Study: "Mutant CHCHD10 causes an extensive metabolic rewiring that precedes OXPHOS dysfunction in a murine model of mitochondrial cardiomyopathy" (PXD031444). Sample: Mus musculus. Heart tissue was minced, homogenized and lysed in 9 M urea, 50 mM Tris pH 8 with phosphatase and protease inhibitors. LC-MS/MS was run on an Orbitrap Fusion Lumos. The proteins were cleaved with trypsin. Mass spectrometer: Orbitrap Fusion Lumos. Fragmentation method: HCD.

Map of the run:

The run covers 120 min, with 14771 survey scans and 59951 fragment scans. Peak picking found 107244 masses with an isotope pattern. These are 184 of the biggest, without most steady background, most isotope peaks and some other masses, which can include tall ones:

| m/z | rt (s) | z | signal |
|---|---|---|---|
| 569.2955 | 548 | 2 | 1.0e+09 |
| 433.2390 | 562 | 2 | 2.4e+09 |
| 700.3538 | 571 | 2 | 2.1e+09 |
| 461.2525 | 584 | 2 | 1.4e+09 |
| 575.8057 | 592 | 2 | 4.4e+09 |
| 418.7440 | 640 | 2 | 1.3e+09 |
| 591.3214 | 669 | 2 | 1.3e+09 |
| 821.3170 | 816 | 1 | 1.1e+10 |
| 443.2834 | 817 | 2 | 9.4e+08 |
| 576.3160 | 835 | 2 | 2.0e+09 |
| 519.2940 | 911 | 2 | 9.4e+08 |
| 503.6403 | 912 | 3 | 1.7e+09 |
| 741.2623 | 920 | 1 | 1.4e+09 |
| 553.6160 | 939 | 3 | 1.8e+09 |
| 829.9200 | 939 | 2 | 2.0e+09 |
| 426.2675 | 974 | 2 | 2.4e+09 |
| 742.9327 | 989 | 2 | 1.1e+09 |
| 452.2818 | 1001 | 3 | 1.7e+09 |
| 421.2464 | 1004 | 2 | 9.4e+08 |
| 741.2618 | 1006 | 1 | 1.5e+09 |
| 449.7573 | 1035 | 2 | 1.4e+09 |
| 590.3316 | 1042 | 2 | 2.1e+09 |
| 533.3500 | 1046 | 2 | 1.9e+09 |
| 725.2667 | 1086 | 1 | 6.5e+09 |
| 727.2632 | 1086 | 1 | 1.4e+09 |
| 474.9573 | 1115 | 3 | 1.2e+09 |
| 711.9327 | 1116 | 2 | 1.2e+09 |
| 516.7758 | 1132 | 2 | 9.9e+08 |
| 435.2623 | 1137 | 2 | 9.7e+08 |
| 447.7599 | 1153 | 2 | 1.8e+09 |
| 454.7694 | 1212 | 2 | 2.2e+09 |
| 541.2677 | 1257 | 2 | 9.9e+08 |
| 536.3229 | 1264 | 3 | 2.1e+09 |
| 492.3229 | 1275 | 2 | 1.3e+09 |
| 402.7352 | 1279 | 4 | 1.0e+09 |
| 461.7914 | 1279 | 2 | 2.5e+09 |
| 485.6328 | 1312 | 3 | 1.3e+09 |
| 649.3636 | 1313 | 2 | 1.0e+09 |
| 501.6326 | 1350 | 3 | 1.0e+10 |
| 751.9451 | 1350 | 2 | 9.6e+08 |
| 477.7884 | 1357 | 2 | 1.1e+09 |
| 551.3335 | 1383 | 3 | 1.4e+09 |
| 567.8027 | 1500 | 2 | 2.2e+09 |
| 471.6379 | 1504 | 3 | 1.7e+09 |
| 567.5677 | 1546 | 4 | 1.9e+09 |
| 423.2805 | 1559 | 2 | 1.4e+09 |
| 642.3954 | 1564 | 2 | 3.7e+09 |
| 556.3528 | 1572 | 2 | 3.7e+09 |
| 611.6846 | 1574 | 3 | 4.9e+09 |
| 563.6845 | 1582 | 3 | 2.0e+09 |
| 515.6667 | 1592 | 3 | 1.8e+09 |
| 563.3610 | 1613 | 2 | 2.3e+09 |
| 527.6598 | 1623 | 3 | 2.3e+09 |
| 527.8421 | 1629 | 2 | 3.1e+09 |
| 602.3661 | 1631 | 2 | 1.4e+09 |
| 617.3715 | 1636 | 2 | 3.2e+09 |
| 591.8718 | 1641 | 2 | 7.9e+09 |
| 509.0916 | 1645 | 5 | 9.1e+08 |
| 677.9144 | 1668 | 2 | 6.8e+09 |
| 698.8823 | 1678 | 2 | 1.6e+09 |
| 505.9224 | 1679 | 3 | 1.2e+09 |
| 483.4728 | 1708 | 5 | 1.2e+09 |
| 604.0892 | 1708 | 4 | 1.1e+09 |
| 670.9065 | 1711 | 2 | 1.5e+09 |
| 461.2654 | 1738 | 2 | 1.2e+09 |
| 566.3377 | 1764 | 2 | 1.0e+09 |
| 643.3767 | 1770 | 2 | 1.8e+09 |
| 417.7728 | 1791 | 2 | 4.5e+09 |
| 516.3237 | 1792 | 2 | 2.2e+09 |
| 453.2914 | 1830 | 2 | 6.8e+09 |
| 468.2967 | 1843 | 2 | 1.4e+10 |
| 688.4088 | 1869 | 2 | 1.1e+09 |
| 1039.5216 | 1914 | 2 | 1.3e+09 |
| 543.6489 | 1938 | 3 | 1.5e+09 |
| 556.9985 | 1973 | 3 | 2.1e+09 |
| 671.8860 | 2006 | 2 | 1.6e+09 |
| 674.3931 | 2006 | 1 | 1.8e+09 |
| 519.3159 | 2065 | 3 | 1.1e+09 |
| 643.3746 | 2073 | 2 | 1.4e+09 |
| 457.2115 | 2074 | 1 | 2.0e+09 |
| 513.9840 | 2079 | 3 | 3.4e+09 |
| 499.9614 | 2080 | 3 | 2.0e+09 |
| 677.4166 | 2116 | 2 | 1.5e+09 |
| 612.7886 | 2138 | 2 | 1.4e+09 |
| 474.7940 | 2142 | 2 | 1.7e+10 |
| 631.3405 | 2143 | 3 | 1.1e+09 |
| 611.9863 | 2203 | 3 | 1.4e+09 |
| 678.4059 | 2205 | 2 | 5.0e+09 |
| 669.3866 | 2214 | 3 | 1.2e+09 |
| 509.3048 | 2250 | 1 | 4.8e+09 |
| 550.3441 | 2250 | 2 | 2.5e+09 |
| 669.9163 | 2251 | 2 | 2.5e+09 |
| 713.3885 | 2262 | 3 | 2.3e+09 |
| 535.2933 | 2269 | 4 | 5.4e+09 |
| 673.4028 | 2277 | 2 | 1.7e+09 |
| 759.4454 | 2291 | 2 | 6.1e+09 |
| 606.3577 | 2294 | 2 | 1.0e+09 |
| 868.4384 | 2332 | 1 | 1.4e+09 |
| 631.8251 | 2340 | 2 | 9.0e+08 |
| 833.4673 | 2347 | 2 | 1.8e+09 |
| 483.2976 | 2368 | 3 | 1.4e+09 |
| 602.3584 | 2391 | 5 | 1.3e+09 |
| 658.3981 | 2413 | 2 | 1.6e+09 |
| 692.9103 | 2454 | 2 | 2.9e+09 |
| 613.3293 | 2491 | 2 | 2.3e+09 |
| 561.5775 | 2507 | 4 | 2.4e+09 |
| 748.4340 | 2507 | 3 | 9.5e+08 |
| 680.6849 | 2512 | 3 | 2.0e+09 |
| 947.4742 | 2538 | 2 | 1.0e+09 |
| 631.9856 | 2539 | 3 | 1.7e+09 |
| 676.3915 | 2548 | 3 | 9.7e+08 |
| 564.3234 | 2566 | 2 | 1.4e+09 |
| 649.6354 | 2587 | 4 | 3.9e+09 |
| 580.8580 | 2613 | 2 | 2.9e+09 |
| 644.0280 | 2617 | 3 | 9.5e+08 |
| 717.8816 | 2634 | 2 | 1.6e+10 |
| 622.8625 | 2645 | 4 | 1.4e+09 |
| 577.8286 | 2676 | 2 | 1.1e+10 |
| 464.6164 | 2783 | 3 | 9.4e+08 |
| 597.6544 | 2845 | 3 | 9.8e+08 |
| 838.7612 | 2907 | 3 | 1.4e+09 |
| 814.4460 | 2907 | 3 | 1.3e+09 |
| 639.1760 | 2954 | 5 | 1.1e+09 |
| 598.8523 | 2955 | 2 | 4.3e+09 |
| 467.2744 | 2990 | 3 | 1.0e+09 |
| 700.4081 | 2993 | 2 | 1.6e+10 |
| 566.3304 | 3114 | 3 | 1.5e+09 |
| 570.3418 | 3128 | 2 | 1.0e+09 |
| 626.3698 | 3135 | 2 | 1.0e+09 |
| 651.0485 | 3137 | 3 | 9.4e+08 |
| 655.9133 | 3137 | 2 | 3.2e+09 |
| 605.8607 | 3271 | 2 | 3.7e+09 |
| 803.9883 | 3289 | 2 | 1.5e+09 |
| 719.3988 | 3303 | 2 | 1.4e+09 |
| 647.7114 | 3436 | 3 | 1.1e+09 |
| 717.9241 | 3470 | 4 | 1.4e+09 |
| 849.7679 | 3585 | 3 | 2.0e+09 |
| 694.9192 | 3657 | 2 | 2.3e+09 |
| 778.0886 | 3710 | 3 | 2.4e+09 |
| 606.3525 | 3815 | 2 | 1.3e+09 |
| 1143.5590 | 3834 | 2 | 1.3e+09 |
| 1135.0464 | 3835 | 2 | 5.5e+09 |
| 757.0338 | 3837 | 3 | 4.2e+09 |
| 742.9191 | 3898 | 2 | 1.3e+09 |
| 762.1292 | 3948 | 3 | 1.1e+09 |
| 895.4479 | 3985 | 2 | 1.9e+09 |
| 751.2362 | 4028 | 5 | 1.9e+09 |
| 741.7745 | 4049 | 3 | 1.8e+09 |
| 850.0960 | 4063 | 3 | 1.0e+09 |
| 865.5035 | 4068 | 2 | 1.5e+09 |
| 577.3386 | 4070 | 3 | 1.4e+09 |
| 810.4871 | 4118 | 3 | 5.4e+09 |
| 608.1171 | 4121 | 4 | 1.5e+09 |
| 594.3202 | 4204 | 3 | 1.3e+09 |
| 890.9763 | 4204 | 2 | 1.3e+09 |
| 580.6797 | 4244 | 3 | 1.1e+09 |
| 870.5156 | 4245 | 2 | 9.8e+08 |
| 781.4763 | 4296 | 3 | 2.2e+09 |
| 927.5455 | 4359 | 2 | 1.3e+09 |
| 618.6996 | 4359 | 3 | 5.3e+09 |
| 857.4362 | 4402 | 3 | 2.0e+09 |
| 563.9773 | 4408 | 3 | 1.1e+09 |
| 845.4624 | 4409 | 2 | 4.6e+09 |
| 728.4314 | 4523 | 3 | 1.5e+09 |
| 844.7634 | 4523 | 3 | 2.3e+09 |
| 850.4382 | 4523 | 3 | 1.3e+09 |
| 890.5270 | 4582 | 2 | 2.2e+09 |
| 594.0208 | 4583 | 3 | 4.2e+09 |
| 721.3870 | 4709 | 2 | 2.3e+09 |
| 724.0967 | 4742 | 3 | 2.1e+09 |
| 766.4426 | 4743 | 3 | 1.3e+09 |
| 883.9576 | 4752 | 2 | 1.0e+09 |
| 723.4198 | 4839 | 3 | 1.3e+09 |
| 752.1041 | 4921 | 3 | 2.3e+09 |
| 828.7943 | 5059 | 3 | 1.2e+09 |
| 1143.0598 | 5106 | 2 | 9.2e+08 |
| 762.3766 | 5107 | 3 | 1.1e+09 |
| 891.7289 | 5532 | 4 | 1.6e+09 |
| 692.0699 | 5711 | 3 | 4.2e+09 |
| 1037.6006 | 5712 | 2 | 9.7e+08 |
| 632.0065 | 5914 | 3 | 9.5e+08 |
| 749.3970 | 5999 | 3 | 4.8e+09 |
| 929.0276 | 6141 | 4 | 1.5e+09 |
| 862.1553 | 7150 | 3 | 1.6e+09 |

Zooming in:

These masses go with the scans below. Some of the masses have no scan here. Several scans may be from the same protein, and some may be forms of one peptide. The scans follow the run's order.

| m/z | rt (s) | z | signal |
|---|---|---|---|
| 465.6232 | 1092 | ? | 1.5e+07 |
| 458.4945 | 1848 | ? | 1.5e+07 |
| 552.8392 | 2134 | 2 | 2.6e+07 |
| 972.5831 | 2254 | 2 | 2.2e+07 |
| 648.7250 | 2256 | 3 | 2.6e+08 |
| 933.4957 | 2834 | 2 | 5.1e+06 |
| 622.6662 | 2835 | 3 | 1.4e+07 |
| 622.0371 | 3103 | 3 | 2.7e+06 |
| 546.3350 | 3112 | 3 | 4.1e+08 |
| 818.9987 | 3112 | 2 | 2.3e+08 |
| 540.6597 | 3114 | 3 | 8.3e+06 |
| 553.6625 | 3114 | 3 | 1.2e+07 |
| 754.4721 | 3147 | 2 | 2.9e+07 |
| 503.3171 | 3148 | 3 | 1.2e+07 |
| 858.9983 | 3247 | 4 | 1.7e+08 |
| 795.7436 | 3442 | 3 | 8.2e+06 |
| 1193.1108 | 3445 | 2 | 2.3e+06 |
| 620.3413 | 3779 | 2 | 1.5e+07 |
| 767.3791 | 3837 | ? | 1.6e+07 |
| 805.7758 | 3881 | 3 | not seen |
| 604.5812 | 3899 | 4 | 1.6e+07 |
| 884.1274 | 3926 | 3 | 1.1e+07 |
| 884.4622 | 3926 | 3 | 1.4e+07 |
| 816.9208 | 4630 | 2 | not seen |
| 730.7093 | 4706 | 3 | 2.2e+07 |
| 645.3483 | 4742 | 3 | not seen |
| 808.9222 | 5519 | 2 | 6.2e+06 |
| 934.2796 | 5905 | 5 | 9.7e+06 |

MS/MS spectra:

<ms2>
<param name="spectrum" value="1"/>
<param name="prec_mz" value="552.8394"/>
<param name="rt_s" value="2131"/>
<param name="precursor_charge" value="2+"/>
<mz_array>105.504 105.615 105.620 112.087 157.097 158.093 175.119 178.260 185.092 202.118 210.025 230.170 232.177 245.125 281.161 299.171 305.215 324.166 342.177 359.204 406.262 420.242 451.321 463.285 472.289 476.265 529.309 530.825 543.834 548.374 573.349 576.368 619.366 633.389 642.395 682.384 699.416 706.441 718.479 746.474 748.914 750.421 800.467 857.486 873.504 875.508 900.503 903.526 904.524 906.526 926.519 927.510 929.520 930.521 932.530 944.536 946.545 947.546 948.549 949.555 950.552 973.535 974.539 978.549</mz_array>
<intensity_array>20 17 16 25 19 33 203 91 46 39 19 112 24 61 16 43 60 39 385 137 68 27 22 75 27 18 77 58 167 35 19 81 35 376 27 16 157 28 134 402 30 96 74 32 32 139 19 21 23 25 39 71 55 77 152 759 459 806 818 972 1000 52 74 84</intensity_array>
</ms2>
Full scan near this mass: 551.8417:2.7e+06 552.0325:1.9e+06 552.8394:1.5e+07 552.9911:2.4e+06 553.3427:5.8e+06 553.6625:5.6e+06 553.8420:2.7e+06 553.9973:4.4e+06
Best match: (+304.21)-TGIGLPSR
Probability correct: 99%
Also possible: none in contention
Source protein: Myomesin-1 (Myom1, Q62234)
Explained peaks:
112.087  imm. R-NH3
158.093  y1-NH3
175.119  y1
245.125  y2-NH3
305.215  cleaved tag
342.177  y3-NH3
359.204  y3
406.262  b1
463.285  b2
472.289  y4
529.309  y5
543.834  p-H2O++
548.374  a3
576.368  b3
633.389  b4
642.395  y6
682.384  y7-NH3
699.416  y7
718.479  a5
746.474  b5

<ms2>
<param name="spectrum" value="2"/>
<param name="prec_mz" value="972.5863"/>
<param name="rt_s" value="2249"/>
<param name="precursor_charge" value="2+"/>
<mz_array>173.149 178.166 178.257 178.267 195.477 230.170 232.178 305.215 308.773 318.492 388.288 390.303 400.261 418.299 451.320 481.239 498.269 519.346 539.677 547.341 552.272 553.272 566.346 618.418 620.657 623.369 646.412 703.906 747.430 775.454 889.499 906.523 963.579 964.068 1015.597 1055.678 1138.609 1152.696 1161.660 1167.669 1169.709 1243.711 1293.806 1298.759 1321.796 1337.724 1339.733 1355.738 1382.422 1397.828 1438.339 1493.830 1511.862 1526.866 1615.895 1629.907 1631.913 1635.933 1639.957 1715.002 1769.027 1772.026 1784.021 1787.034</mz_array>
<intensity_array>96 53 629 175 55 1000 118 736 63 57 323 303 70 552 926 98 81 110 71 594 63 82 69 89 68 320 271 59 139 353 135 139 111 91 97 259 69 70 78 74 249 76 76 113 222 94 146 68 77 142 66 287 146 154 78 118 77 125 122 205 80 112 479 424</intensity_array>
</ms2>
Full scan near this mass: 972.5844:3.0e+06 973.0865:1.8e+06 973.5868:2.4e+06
Best match: (+304.21)-LEVENK(+304.21)GDK(+304.21)
Probability correct: 99%
Also possible: none in contention
Source protein: Myomesin-1 (Myom1, Q62234)
Explained peaks:
305.215  cleaved tag
390.303  a1
418.299  b1
451.320  y1
519.346  a2
547.341  b2
566.346  y2
618.418  a3
623.369  y3
646.412  b3
747.430  b8++
775.454  b4
889.499  b5
963.579  p-H2O++
964.068  p-NH3++
1055.678  y4
1152.696  y5-NH3
1169.709  y5
1293.806  a6
1298.759  y6
1321.796  b6
1397.828  y7
1493.830  b8
1526.866  y8

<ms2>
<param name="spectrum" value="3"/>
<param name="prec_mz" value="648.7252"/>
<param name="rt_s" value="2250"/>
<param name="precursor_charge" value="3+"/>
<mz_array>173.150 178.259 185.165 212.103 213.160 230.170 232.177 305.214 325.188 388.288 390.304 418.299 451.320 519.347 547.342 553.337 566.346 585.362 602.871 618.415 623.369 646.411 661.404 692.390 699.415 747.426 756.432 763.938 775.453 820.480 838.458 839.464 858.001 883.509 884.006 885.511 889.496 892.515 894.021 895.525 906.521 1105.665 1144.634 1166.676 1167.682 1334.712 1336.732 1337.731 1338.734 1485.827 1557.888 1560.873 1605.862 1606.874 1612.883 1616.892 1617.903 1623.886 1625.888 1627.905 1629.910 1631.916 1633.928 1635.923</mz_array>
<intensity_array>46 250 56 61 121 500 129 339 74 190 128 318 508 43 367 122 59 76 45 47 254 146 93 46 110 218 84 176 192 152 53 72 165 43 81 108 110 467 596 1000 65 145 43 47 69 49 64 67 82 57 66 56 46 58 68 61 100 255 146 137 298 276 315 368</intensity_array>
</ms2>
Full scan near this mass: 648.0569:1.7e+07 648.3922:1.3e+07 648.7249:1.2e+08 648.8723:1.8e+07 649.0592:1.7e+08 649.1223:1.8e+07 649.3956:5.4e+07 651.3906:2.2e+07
The same neutral mass as scan 2, at another charge and at about the same time. The peaks in common include that scan's b2, b3, b4, b5, b8++, y1, y2 and y3.
Best match: (+304.21)-LEVENK(+304.21)GDK(+304.21)
Probability correct: 99%
Also possible: none in contention
Source protein: Myomesin-1 (Myom1, Q62234)
Explained peaks:
305.214  cleaved tag
390.304  a1
418.299  b1
451.320  y1
519.347  a2
547.342  b2
566.346  y2
585.362  y5++
618.415  a3
623.369  y3
646.411  b3
661.404  b6++
699.415  y7++
747.426  b8++
763.938  y8++
775.453  b4
889.496  b5

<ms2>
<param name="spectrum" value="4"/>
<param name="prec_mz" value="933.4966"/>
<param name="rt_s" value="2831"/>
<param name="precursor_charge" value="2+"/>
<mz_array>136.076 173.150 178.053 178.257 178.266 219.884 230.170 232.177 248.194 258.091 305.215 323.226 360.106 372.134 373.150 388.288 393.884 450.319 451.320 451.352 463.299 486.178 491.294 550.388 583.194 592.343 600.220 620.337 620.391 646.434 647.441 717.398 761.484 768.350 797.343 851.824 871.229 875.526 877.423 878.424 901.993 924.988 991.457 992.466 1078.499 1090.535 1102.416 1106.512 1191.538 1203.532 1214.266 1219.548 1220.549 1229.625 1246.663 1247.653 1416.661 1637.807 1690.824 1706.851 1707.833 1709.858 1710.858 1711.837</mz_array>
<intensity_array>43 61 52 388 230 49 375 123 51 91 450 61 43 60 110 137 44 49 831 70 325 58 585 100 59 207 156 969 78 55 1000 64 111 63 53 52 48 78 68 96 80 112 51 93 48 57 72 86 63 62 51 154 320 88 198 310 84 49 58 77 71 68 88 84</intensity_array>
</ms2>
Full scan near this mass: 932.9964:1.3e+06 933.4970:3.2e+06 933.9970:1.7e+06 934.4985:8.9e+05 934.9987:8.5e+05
Best match: (+304.21)-WEPC(+57.02)NNNPVK(+304.21)
Probability correct: 99%
Also possible: none in contention
Source protein: Myomesin-1 (Myom1, Q62234)
Explained peaks:
258.091  internal PC(+57.02)
305.215  cleaved tag
372.134  internal PC(+57.02)N
451.320  y1
463.299  a1
486.178  internal PC(+57.02)NN
491.294  b1
550.388  y2
592.343  a2
600.220  internal PC(+57.02)NNN
620.337  b2
647.441  y3
761.484  y4
875.526  y5
877.423  b4
924.988  p-NH3++
991.457  b5
1219.548  b7
1229.625  y8-NH3
1246.663  y8

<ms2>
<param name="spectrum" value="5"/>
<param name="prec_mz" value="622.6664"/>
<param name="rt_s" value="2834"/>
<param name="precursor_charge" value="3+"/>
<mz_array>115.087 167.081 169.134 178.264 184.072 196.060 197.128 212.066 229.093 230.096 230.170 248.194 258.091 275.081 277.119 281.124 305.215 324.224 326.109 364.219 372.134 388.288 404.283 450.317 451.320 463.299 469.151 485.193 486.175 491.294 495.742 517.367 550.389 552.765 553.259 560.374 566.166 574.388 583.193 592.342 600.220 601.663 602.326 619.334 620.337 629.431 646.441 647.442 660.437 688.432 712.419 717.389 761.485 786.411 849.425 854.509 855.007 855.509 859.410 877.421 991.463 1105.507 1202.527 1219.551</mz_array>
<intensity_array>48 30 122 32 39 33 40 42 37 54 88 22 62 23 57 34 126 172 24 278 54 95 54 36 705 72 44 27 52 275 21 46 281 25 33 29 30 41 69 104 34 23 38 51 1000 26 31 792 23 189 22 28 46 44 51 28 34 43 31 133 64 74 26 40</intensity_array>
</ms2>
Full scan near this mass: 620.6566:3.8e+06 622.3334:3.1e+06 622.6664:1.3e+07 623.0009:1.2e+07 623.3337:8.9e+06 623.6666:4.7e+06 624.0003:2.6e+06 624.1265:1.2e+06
The same neutral mass as scan 4, in a different charge state and at about the same time. The peaks in common include scan 4's b2, b4, b5, b7, y1, y2, y3 and y4.
Best match: (+304.21)-WEPC(+57.02)NNNPVK(+304.21)
Probability correct: 99%
Also possible: none in contention
Source protein: Myomesin-1 (Myom1, Q62234)
Explained peaks:
169.134  internal PV-CO
197.128  internal PV
229.093  internal NN
230.096  internal PC(+57.02)-CO
258.091  internal PC(+57.02)
275.081  internal C(+57.02)N
305.215  cleaved tag
324.224  y3++
372.134  internal PC(+57.02)N
451.320  y1
463.299  a1
486.175  internal PC(+57.02)NN
491.294  b1
550.389  y2
592.342  a2
600.220  internal PC(+57.02)NNN
602.326  b2-H2O
620.337  b2
629.431  y3-H2O
647.442  y3
717.389  b3
761.485  y4
849.425  a4
859.410  b4-H2O
877.421  b4
991.463  b5
1105.507  b6
1202.527  b7-NH3
1219.551  b7

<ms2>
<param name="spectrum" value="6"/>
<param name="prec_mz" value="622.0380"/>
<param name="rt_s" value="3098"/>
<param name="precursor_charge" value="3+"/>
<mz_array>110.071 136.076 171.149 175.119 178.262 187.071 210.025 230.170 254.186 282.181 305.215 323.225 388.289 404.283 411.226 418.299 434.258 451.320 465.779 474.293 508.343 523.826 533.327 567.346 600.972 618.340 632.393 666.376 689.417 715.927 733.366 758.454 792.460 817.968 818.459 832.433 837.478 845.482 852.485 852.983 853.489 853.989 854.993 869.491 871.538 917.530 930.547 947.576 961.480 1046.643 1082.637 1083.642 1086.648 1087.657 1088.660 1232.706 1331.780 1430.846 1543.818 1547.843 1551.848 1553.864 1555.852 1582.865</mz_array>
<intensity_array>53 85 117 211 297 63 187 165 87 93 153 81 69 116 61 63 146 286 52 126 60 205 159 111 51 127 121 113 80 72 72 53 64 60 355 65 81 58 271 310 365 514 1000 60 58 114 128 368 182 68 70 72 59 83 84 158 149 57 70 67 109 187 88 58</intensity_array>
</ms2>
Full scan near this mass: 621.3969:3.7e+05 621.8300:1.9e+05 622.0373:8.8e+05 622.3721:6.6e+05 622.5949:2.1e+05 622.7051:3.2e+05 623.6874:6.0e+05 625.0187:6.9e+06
Best match: (+304.21)-EVVGEVPGK(+304.21)WR
Probability correct: 99%
Also possible: none in contention
Source protein: Myomesin-1 (Myom1, Q62234)
Explained peaks:
175.119  y1
305.215  cleaved tag
434.258  b1
465.779  y5-NH3++
474.293  y5++
523.826  y6++
533.327  b2
632.393  b3
689.417  b4
715.927  y10++
818.459  b5
917.530  b6
930.547  y5-NH3
947.576  y5
1046.643  y6
1232.706  y8
1331.780  y9
1430.846  y10

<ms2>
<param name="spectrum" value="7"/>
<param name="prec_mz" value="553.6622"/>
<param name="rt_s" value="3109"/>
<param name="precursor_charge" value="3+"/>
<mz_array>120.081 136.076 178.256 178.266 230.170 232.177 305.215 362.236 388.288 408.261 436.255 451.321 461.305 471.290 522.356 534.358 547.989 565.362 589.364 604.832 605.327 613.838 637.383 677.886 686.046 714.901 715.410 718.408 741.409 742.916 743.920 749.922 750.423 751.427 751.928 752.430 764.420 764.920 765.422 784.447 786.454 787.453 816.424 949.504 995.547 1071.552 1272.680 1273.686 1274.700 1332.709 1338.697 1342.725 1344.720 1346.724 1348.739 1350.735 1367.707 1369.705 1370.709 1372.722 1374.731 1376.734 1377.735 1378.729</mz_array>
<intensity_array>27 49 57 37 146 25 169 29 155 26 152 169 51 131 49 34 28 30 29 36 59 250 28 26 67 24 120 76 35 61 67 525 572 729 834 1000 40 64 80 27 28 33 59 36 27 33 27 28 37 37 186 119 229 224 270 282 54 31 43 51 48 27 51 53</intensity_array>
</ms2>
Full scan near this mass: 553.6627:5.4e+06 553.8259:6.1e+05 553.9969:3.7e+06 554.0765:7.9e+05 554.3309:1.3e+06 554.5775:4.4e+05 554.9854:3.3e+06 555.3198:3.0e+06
Best match: not identified

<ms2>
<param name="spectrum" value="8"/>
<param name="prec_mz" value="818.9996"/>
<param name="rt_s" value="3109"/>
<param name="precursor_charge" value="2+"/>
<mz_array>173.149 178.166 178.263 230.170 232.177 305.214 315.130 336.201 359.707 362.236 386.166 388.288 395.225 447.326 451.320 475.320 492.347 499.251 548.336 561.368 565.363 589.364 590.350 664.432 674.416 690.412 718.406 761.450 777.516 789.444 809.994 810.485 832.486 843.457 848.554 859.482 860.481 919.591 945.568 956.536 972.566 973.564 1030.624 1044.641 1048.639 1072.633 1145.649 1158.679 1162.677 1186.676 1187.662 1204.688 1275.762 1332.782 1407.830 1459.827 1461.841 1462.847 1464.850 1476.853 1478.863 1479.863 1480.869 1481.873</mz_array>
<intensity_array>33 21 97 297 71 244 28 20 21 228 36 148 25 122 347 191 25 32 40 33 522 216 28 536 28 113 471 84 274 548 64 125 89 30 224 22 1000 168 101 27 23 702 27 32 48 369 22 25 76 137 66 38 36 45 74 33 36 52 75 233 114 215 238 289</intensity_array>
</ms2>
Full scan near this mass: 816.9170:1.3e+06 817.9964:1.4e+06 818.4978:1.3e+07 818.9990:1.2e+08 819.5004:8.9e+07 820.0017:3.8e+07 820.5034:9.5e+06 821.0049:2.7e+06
Best match: (+304.21)-GLNEAAIVNK(+304.21)
Probability correct: 99%
Also possible: none in contention
Source protein: Myomesin-1 (Myom1, Q62234)
Explained peaks:
305.214  cleaved tag
315.130  internal NEA
362.236  b1
386.166  internal NEAA
447.326  a2
451.320  y1
475.320  b2
548.336  y2-NH3
561.368  a3
565.363  y2
589.364  b3
664.432  y3
690.412  a4
718.406  b4
761.450  a5
777.516  y4
789.444  b5
809.994  p-H2O++
810.485  p-NH3++
832.486  a6
843.457  b6-NH3
848.554  y5
860.481  b6
919.591  y6
945.568  a7
956.536  b7-NH3
973.564  b7
1030.624  y7-H2O
1044.641  a8
1048.639  y7
1072.633  b8
1145.649  y8-NH3
1158.679  a9
1162.677  y8
1186.676  b9
1275.762  y9

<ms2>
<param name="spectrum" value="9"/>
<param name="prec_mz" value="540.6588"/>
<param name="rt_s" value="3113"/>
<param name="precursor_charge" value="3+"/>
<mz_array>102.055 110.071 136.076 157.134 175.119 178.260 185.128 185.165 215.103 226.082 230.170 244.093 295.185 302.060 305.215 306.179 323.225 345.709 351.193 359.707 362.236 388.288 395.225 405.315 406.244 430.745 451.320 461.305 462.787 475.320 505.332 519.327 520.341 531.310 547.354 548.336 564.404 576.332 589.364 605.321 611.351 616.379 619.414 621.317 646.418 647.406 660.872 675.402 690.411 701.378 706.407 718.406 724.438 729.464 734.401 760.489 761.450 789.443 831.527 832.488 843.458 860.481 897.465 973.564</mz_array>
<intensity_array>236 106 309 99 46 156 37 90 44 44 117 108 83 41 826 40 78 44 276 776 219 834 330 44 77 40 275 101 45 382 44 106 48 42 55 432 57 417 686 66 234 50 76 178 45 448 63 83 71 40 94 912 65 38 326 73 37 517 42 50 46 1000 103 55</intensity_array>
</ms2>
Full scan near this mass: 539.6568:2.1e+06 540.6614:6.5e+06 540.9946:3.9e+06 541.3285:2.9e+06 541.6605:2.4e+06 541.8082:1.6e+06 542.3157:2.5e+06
Relative to scan 8, the neutral mass is about 17.03 Da lighter. Shared peaks include that scan's b1, b2, b3, b4, b5, b6, b7 and y1. Shifted by that mass: scan 8's y2 to 548.336, y3 to 647.406, y4 to 760.489, y5 to 831.527.
Best match: (+304.21)-GLNEAAIVN(-17.03)K(+304.21)
Probability correct: 75%
Also possible: none in contention
Source protein: Myomesin-1 (Myom1, Q62234), if the peptide is right
Explained peaks:
102.055  imm. E
157.134  internal AI-CO
185.128  internal AI
226.082  internal NE-H2O
244.093  internal NE
305.215  cleaved tag
362.236  b1
451.320  y1
475.320  b2
531.310  y2-NH3
548.336  y2
589.364  b3
647.406  y3
690.411  a4
701.378  b4-NH3
718.406  b4
760.489  y4
761.450  a5
789.443  b5
831.527  y5
832.488  a6
843.458  b6-NH3
860.481  b6
973.564  b7

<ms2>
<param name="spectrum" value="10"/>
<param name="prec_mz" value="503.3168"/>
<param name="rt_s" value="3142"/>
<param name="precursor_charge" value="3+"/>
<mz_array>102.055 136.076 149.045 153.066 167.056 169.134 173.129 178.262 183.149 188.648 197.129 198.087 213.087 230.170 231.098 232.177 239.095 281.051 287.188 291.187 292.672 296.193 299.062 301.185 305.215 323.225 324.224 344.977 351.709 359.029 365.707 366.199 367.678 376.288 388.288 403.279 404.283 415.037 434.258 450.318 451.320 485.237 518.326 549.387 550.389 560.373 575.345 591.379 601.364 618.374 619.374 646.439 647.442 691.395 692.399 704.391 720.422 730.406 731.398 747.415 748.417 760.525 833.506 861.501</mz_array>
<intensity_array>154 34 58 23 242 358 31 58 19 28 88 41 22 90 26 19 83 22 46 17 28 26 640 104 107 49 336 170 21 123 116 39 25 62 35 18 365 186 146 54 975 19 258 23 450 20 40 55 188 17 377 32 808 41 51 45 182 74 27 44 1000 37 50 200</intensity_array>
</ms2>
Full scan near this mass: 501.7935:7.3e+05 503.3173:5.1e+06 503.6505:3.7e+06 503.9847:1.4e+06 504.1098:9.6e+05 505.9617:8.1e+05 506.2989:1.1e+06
Best match: (+304.21)-VNTELPVK(+304.21)
Probability correct: 99%
Also possible: none in contention
Source protein: Myomesin-1 (Myom1, Q62234)
Explained peaks:
102.055  imm. E
169.134  internal PV-CO
197.129  internal PV
213.087  internal TE-H2O
231.098  internal TE
305.215  cleaved tag
324.224  y3++
376.288  a1
404.283  b1
451.320  y1
518.326  b2
550.389  y2
591.379  a3
601.364  b3-H2O
619.374  b3
647.442  y3
720.422  a4
730.406  b4-H2O
731.398  b4-NH3
748.417  b4
760.525  y4
833.506  a5
861.501  b5

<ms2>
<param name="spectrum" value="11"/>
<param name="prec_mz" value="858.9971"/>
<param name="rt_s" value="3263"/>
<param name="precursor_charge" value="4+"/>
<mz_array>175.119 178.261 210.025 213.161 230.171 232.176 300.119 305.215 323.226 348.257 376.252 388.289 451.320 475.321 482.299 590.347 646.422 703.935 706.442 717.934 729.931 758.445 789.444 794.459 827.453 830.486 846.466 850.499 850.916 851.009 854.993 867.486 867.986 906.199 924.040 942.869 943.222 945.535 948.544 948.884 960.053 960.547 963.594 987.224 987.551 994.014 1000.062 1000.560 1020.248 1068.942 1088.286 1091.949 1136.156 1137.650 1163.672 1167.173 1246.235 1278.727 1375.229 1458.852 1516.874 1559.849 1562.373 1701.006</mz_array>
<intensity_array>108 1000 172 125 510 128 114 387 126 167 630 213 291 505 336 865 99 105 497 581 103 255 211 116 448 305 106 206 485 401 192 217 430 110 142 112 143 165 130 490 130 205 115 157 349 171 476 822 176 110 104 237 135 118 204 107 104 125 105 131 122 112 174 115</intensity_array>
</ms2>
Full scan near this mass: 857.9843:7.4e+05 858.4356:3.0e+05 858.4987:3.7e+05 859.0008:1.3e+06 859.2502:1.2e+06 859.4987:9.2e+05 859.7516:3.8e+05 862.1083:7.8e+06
Best match: (+304.21)-AVN(+0.98)QAGVGK(+304.21)PSDLAGPVVAETRPGTK(+304.21)
Probability correct: 98%
Also possible: none in contention
Source protein: Myomesin-1 (Myom1, Q62234)
Explained peaks:
300.119  internal PSD
305.215  cleaved tag
348.257  a1
376.252  b1
451.320  y1
475.321  b2
482.299  y6++
590.347  b3
646.422  internal GVGK(+304.21)
706.442  y4
717.934  b9++
729.931  y11++
758.445  y12++
789.444  b5
846.466  b6
850.499  y14++
867.486  b12++
867.986  b12++ 13C
945.535  b7
948.544  y23+++
963.594  y6
1000.062  y17++
1000.560  y17++ 13C
1163.672  y8
1458.852  y11

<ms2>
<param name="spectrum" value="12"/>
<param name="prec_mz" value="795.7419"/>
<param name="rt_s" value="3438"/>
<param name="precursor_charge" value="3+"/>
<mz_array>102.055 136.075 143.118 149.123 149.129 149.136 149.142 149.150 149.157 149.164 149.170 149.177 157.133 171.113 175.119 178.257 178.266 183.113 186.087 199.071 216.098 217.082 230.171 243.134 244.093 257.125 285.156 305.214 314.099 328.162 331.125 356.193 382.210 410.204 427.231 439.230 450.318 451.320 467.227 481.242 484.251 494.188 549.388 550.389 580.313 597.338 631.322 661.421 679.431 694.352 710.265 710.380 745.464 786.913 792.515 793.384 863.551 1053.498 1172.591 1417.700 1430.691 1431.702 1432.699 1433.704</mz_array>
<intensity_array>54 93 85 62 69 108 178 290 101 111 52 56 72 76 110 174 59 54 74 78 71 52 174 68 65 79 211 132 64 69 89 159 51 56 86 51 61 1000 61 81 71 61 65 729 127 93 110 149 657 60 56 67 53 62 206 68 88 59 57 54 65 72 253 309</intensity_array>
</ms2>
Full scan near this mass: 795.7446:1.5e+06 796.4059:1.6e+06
Best match: AVNAAGLSEYSQDSEAIEVK(+304.21)
Probability correct: 99%
Also possible: none in contention
Source protein: Myomesin-1 (Myom1, Q62234)
Explained peaks:
102.055  imm. E
136.075  imm. Y
143.118  a2
171.113  b2
186.087  internal NA
199.071  internal SE-H2O
216.098  internal SQ
217.082  internal SE
243.134  internal IE
244.093  internal QD
257.125  internal NAA
285.156  b3
305.214  cleaved tag
331.125  internal SQD
356.193  b4
410.204  b5-NH3
427.231  b5
451.320  y1
467.227  b6-NH3
484.251  b6
494.188  internal YSQD
550.389  y2
580.313  b7-NH3
597.338  b7
661.421  y3-H2O
679.431  y3
786.913  y11++
792.515  y4
863.551  y5

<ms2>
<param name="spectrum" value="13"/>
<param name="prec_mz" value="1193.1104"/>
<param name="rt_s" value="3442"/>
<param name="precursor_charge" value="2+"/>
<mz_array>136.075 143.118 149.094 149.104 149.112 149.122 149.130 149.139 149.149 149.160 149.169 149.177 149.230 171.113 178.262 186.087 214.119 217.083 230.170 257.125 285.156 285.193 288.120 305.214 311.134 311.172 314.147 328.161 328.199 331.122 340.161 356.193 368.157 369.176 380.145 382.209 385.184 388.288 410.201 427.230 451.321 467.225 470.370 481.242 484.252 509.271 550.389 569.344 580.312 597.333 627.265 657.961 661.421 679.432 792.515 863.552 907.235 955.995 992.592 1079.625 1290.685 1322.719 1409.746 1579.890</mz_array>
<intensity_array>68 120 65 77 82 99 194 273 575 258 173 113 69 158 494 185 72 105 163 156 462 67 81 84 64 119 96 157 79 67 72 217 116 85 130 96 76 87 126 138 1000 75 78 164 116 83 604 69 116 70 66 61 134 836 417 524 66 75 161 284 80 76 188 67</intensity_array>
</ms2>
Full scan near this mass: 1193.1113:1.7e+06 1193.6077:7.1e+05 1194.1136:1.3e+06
Same neutral mass as scan 12, at another charge and at about the same time. Recurring here: scan 12's b5, b6, b7, y1, y2, y3, y4 and y5.
Best match: AVNAAGLSEYSQDSEAIEVK(+304.21)
Probability correct: 99%
Also possible: none in contention
Source protein: Myomesin-1 (Myom1, Q62234)
Explained peaks:
136.075  imm. Y
143.118  a2
171.113  b2
186.087  internal NA
214.119  internal VN
217.083  internal SE
257.125  internal NAA
285.156  b3
288.120  internal SEA
305.214  cleaved tag
314.147  internal NAAG
328.199  a4
331.122  internal SQD
356.193  b4
380.145  internal SEY
410.201  b5-NH3
427.230  b5
451.321  y1
467.225  b6-NH3
484.252  b6
550.389  y2
569.344  a7
580.312  b7-NH3
597.333  b7
661.421  y3-H2O
679.432  y3
792.515  y4
863.552  y5
992.592  y6
1079.625  y7
1322.719  y9
1409.746  y10

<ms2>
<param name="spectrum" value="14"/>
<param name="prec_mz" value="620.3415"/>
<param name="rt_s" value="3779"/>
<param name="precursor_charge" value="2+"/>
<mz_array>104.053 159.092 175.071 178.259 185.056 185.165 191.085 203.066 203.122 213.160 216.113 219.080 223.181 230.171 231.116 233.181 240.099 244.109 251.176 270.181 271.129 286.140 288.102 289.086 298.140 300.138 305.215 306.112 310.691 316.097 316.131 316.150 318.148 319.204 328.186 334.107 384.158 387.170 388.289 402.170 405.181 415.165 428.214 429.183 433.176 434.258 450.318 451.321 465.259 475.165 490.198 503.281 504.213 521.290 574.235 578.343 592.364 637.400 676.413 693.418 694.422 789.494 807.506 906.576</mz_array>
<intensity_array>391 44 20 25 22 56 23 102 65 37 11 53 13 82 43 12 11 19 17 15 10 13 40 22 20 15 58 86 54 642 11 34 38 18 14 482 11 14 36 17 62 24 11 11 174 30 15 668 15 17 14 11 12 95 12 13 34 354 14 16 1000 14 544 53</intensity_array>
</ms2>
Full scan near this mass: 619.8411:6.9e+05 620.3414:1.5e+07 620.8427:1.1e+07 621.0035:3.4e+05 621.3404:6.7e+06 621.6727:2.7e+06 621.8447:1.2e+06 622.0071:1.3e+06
Best match: DSMVLGWK(+304.21)
Probability correct: 99%
Also possible: none in contention
Source protein: Myomesin-1 (Myom1, Q62234)
Explained peaks:
104.053  imm. M
159.092  imm. W
175.071  a2
185.056  b2-H2O
185.165  internal VL-CO
191.085  internal SM-CO
203.066  b2
203.122  internal MV-CO
213.160  internal VL
216.113  internal GW-CO
219.080  internal SM
231.116  internal MV
244.109  internal GW
270.181  internal VLG
300.138  internal SMV-H2O
305.215  cleaved tag
306.112  a3
316.097  b3-H2O
318.148  internal SMV
334.107  b3
405.181  a4
415.165  b4-H2O
433.176  b4
451.321  y1
637.400  y2
676.413  y3-H2O
694.422  y3
789.494  y4-H2O
807.506  y4
906.576  y5

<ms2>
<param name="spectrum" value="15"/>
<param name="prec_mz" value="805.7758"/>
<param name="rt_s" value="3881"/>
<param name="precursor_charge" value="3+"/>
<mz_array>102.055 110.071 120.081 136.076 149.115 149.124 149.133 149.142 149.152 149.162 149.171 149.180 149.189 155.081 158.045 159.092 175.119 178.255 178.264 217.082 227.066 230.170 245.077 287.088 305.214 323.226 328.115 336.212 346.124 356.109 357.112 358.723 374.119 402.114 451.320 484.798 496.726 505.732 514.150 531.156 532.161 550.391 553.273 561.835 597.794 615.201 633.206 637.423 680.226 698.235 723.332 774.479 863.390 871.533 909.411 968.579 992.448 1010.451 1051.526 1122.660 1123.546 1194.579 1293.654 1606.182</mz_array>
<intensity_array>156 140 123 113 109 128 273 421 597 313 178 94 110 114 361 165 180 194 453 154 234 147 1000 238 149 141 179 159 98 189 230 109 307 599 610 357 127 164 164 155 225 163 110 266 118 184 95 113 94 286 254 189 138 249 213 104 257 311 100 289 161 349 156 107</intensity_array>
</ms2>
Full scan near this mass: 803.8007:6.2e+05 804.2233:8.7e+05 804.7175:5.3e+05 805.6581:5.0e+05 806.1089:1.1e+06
Best match: (+304.21)-C(+57.02)EEWTIAVPGPPHSVK(+304.21)
Probability correct: 99%
Also possible: none in contention
Source protein: Myomesin-1 (Myom1, Q62234)
Explained peaks:
102.055  imm. E
110.071  imm. H
159.092  imm. W
305.214  cleaved tag
451.320  y1
484.798  y6++
550.391  y2
561.835  y8++
637.423  y3
723.332  b3
774.479  y4
871.533  y5
909.411  b4
968.579  y6
992.448  b5-H2O
1010.451  b5
1122.660  y8
1123.546  b6
1194.579  b7
1293.654  b8

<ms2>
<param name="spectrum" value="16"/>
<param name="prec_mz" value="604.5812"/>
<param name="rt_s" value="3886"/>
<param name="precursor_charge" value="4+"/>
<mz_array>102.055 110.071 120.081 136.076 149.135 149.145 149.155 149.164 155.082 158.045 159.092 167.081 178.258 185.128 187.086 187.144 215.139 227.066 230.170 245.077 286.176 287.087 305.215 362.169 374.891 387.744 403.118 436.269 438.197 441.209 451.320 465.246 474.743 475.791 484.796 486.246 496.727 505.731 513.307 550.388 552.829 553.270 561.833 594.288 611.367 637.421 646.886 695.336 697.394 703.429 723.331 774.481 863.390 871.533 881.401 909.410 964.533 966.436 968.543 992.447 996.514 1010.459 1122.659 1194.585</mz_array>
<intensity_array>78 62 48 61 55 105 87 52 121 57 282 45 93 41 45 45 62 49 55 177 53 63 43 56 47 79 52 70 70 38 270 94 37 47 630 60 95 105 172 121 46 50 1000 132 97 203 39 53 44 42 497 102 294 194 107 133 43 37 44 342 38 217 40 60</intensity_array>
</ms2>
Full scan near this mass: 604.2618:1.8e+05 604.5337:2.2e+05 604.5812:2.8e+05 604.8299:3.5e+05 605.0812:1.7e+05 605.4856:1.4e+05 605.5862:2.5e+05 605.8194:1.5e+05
The same neutral mass as scan 15, in a different charge state and at about the same time. The peaks in common include scan 15's y1, y2, y3, y4, y5, y6++, y8 and y8++.
Best match: (+304.21)-C(+57.02)EEWTIAVPGPPHSVK(+304.21)
Probability correct: 99%
Also possible: none in contention
Source protein: Myomesin-1 (Myom1, Q62234)
Explained peaks:
102.055  imm. E
110.071  imm. H
155.082  internal PG
159.092  imm. W
185.128  internal IA
187.144  internal TI-CO
215.139  internal TI
286.176  internal TIA
305.215  cleaved tag
374.891  y8+++
387.744  y4++
436.269  y5++
451.320  y1
465.246  b1
475.791  y6-H2O++
484.796  y6++
486.246  internal PGPPH
513.307  y7++
550.388  y2
552.829  y8-H2O++
561.833  y8++
594.288  b2
611.367  y9++
637.421  y3
646.886  y10++
695.336  a3
703.429  y11++
723.331  b3
774.481  y4
871.533  y5
909.410  b4
992.447  b5-H2O
1010.459  b5
1122.659  y8
1194.585  b7

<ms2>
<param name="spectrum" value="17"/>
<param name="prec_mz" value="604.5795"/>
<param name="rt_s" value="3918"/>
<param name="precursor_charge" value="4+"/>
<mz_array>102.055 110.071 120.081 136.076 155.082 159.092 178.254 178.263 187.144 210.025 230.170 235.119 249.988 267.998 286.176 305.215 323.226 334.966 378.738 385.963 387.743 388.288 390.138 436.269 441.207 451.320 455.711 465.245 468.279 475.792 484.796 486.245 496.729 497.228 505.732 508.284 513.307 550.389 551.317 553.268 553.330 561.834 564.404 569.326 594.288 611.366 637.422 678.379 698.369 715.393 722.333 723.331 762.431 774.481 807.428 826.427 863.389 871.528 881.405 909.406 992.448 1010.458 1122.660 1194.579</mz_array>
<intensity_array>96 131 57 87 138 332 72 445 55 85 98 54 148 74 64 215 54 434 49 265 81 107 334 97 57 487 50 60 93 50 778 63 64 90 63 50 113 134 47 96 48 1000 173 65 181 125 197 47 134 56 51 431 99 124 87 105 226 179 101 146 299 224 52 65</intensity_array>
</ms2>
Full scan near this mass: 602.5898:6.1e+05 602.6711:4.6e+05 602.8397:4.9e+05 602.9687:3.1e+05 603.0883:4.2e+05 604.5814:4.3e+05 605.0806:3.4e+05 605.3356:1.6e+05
The same precursor as scan 16. The peaks in common include scan 16's y4++, y5, y5++, y6++, y7++, y8, y8++ and y9++.
Best match: (+304.21)-C(+57.02)EEWTIAVPGPPHSVK(+304.21)
Probability correct: 99%
Also possible: none in contention
Source protein: Myomesin-1 (Myom1, Q62234)
Explained peaks:
102.055  imm. E
110.071  imm. H
155.082  internal PG
159.092  imm. W
235.119  internal PH
286.176  internal TIA
305.215  cleaved tag
378.738  y4-H2O++
387.743  y4++
436.269  y5++
451.320  y1
465.245  b1
475.792  y6-H2O++
484.796  y6++
486.245  internal PGPPH
513.307  y7++
550.389  y2
561.834  y8++
594.288  b2
611.366  y9++
637.422  y3
723.331  b3
774.481  y4
871.528  y5
909.406  b4
992.448  b5-H2O
1010.458  b5
1122.660  y8
1194.579  b7

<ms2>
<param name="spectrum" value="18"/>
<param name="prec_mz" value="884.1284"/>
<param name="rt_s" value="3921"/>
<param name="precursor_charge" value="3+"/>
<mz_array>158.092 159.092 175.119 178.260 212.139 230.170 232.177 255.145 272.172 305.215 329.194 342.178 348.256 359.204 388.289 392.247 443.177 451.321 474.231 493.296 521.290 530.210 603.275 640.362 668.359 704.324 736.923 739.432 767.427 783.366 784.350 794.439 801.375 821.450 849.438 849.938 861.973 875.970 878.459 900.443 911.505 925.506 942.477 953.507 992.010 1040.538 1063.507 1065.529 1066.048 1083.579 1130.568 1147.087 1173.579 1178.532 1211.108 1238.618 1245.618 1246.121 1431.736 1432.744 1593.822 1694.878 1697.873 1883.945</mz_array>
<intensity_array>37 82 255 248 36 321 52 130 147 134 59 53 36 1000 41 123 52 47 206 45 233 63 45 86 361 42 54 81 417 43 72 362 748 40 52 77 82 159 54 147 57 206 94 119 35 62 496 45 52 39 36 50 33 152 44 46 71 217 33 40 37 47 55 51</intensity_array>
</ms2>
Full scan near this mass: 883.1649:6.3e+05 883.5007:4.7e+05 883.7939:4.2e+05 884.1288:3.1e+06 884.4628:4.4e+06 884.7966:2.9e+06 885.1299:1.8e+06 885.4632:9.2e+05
Best match: (+304.21)-SEFVWSK(+304.21)DYVPTEDSPR
Probability correct: 99%
Also possible: none in contention
Source protein: Myomesin-1 (Myom1, Q62234)
Explained peaks:
158.092  y1-NH3
159.092  imm. W
175.119  y1
255.145  y2-NH3
272.172  y2
305.215  cleaved tag
342.178  y3-NH3
359.204  y3
392.247  b1
443.177  internal PTED
474.231  y4
493.296  a2
521.290  b2
530.210  internal PTEDS
603.275  y5
640.362  a3
668.359  b3
704.324  y6
736.923  b7++
739.432  a4
767.427  b4
783.366  y7-H2O
784.350  y7-NH3
794.439  b8++
801.375  y7
821.450  internal WSK(+304.21)D
849.438  y12++
849.938  y12++ 13C
875.970  b9++
878.459  p-NH3+++
900.443  y8
925.506  b10++
942.477  y13++
953.507  b5
992.010  y14++
1040.538  b6
1063.507  y9
1178.532  y10
1593.822  y11-NH3
1697.873  y12
1883.945  y13

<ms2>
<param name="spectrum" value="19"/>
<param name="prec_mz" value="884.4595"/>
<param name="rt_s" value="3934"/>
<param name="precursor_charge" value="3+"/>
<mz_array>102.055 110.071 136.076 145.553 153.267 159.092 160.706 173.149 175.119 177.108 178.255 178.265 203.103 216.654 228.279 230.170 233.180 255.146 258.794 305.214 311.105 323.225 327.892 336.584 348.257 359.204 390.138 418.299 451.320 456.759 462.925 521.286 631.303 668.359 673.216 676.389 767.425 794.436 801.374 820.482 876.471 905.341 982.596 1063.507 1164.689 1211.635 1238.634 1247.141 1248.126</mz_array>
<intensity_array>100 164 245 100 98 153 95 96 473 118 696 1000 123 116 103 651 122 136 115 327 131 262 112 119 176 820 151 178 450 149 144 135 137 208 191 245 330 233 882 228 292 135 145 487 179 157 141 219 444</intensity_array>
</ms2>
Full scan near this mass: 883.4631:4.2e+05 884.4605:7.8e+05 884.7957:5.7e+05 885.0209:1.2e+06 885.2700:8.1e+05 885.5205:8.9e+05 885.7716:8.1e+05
Best match: (+304.21)-SEFVWSK(+304.21)DYVPTEDSPR as its M+1 isotope
Probability correct: 85%
Also possible: none in contention
Source protein: Myomesin-1 (Myom1, Q62234)
Explained peaks:
102.055  imm. E
136.076  imm. Y
159.092  imm. W
175.119  y1
255.146  y2-NH3
305.214  cleaved tag
359.204  y3
521.286  b2
668.359  b3
767.425  b4
794.436  b8++
801.374  y7
1063.507  y9
1238.634  b16++

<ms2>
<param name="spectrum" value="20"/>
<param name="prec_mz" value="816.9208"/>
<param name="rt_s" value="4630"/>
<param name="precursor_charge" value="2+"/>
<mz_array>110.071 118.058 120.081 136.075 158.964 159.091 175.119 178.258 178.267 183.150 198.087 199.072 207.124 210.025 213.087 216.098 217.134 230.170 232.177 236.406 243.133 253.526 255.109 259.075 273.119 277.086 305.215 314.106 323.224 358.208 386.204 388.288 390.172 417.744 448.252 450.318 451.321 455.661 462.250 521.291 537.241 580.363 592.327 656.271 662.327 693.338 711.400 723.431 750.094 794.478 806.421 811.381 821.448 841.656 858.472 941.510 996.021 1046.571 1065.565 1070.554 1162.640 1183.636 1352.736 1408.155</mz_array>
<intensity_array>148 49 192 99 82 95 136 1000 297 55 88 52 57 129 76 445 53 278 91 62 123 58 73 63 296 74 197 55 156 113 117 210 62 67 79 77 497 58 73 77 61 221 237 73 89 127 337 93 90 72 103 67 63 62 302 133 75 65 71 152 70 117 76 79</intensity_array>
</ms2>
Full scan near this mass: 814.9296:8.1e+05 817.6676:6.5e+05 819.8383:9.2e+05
Best match: NTGIIEM(+15.99)FMEK(+304.21)
Probability correct: 99%
Also possible: none in contention
Source protein: Myomesin-1 (Myom1, Q62234)
Explained peaks:
120.081  imm. F
198.087  b2-H2O
199.072  b2-NH3
216.098  b2
255.109  b3-H2O
273.119  b3
305.215  cleaved tag
358.208  a4
386.204  b4
390.172  internal IEM(+15.99)
451.321  y1
537.241  internal IEM(+15.99)F
580.363  y2
711.400  y3
858.472  y4
941.510  y5-CH4SO
1070.554  y6-CH4SO
1183.636  y7-CH4SO

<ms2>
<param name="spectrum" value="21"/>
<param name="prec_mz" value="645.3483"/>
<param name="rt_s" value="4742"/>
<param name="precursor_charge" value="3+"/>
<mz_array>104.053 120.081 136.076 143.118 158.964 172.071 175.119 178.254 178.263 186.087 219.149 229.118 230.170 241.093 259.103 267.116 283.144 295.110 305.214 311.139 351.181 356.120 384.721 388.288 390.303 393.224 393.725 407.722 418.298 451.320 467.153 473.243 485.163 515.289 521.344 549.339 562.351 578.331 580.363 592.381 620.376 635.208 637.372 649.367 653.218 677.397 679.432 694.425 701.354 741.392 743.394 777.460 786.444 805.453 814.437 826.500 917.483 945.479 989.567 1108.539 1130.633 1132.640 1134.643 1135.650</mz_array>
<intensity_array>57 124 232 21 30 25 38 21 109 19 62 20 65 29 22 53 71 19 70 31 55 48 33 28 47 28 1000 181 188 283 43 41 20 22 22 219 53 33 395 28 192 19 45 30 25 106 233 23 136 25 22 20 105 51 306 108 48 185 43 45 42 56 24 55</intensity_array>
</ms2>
Best match: (+304.21)-GH(+15.99)EGIMYFVEK(+304.21)
Probability correct: 75%
Also possible: none in contention
Source protein: Myomesin-1 (Myom1, Q62234), if the peptide is right
Explained peaks:
104.053  imm. M
120.081  imm. F
136.076  imm. Y
229.118  internal VE
267.116  internal MY-CO
283.144  internal YF-CO
295.110  internal MY
305.214  cleaved tag
311.139  internal YF
351.181  b4++
407.722  b5++
451.320  y1
473.243  b6++
515.289  b2
562.351  y2-H2O
580.363  y2
679.432  y3
701.354  b4
786.444  a5
814.437  b5
826.500  y4
917.483  a6
945.479  b6
989.567  y5
1108.539  b7

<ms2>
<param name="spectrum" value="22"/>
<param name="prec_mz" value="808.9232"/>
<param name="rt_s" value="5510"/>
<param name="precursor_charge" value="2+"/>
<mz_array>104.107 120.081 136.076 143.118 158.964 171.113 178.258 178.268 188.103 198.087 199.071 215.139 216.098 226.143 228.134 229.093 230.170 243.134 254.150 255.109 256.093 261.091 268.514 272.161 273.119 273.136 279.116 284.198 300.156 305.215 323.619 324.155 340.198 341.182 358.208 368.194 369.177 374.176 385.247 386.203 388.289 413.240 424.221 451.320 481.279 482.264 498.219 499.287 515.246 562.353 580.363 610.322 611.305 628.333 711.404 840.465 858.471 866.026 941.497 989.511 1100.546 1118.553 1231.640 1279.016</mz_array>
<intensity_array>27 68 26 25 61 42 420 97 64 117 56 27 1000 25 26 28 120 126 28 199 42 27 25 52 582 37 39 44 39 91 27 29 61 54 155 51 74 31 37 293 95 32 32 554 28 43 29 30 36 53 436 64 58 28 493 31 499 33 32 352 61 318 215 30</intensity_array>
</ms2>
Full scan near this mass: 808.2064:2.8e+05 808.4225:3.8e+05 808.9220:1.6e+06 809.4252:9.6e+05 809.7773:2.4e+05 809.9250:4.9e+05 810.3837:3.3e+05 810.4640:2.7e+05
Compared with scan 20, this peptide measures about 16.00 Da lighter. The peaks in common include scan 20's b2, b3, b4, y1, y2, y3 and y4.
Best match: NTGIIEMFMEK(+304.21)
Probability correct: 99%
Also possible: none in contention
Source protein: Myomesin-1 (Myom1, Q62234)
Explained peaks:
120.081  imm. F
143.118  internal GI-CO
171.113  internal GI
188.103  a2
198.087  b2-H2O
199.071  b2-NH3
215.139  internal IE-CO
216.098  b2
243.134  internal IE
254.150  internal TGI-H2O
255.109  b3-H2O
256.093  b3-NH3
261.091  internal EM
272.161  internal TGI
273.119  b3
279.116  internal MF
284.198  internal GII
305.215  cleaved tag
358.208  a4
368.194  b4-H2O
369.177  b4-NH3
374.176  internal IEM
385.247  internal TGII
386.203  b4
413.240  internal GIIE
451.320  y1
481.279  b5-H2O
482.264  b5-NH3
499.287  b5
562.353  y2-H2O
580.363  y2
610.322  b6-H2O
611.305  b6-NH3
628.333  b6
711.404  y3
840.465  y4-H2O
858.471  y4
989.511  y5
1100.546  y6-H2O
1118.553  y6
1231.640  y7

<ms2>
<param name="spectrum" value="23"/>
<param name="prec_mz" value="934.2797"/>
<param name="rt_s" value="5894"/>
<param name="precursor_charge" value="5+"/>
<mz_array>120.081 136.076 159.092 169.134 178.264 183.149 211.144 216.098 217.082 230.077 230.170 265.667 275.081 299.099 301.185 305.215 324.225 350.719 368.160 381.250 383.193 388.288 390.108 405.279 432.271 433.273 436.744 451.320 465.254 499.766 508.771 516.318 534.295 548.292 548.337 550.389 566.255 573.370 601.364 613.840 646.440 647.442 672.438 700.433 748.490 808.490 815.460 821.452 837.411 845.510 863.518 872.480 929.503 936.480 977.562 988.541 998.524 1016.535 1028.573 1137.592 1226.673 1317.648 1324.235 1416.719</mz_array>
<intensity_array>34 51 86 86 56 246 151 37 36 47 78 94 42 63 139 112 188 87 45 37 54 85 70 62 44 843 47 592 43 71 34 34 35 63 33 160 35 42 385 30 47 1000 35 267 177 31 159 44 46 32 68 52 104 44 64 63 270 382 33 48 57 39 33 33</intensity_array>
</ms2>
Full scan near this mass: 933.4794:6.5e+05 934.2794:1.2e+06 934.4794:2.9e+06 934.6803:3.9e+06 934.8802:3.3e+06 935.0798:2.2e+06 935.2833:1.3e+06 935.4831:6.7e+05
Best match: (+304.21)-QPAVDGGSPILGYFIDK(+304.21)C(+57.02)EVGTDTWSQC(+57.02)NDTPVK(+304.21)
Probability correct: 90%
Also possible: none in contention
Source protein: Myomesin-1 (Myom1, Q62234)
Explained peaks:
120.081  imm. F
136.076  imm. Y
159.092  imm. W
183.149  internal PI-CO
211.144  internal PI
216.098  internal SQ
217.082  internal TD
230.077  internal ND
275.081  internal C(+57.02)N
305.215  cleaved tag
324.225  y3++
368.160  internal GYF
381.250  internal PILG
383.193  internal PAVD
390.108  internal C(+57.02)ND
405.279  a1
433.273  b1
451.320  y1
548.337  internal DK(+304.21)
550.389  y2
573.370  a3
601.364  b3
647.442  y3
672.438  a4
700.433  b4
748.490  y4
808.490  internal FIDK(+304.21)
815.460  b5
821.452  internal IDK(+304.21)C(+57.02)
837.411  internal DK(+304.21)C(+57.02)E
845.510  y5-H2O
863.518  y5
872.480  b6
929.503  b7
977.562  y6
988.541  a8
998.524  b8-H2O
1016.535  b8
1137.592  y7
1226.673  b10

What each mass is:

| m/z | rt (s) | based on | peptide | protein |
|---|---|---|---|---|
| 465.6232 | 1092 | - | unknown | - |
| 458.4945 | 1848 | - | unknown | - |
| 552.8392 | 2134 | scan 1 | (+304.21)-TGIGLPSR | Myom1 |
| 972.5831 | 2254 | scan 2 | (+304.21)-LEVENK(+304.21)GDK(+304.21) | Myom1 |
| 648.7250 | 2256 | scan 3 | (+304.21)-LEVENK(+304.21)GDK(+304.21) | Myom1 |
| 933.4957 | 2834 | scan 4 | (+304.21)-WEPC(+57.02)NNNPVK(+304.21) | Myom1 |
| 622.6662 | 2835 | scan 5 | (+304.21)-WEPC(+57.02)NNNPVK(+304.21) | Myom1 |
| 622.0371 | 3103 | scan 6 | (+304.21)-EVVGEVPGK(+304.21)WR | Myom1 |
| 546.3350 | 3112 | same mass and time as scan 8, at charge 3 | (+304.21)-GLNEAAIVNK(+304.21) | Myom1 |
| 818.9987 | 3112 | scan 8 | (+304.21)-GLNEAAIVNK(+304.21) | Myom1 |
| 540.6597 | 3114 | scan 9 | (+304.21)-GLNEAAIVN(-17.03)K(+304.21) (uncertain) | Myom1, if the peptide is right |
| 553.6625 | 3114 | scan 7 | unknown | - |
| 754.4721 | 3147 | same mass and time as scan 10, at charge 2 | (+304.21)-VNTELPVK(+304.21) | Myom1 |
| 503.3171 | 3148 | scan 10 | (+304.21)-VNTELPVK(+304.21) | Myom1 |
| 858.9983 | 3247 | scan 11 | (+304.21)-AVN(+0.98)QAGVGK(+304.21)PSDLAGPVVAETRPGTK(+304.21) | Myom1 |
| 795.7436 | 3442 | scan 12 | AVNAAGLSEYSQDSEAIEVK(+304.21) | Myom1 |
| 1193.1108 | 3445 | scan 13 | AVNAAGLSEYSQDSEAIEVK(+304.21) | Myom1 |
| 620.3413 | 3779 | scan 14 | DSMVLGWK(+304.21) | Myom1 |
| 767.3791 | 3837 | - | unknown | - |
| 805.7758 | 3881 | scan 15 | (+304.21)-C(+57.02)EEWTIAVPGPPHSVK(+304.21) | Myom1 |
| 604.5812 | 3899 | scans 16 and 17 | (+304.21)-C(+57.02)EEWTIAVPGPPHSVK(+304.21) | Myom1 |
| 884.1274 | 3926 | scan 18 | (+304.21)-SEFVWSK(+304.21)DYVPTEDSPR | Myom1 |
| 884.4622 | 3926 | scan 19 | (+304.21)-SEFVWSK(+304.21)DYVPTEDSPR as its M+1 isotope | Myom1 |
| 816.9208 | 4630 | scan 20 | NTGIIEM(+15.99)FMEK(+304.21) | Myom1 |
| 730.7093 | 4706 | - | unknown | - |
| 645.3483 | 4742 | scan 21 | (+304.21)-GH(+15.99)EGIMYFVEK(+304.21) (uncertain) | Myom1, if the peptide is right |
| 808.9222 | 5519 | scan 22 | NTGIIEMFMEK(+304.21) | Myom1 |
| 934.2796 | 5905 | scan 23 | (+304.21)-QPAVDGGSPILGYFIDK(+304.21)C(+57.02)EVGTDTWSQC(+57.02)NDTPVK(+304.21) | Myom1 |

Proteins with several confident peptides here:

- Scans 1, 2, 3, 4, 5, 6, 8, 10, 11, 12, 13, 14, 15, 16, 17, 18, 19, 20, 22 and 23: 13 peptides of Myomesin-1 (Myom1, Q62234). These scans cover residues 512-545, 570-577, 666-673, 763-772, 793-812, 930-937, 956-966, 1013-1028, 1071-1080, 1099-1124, 1149-1174 and 1279-1289 of its 1667 residues. Scans 9 and 21 may belong here too.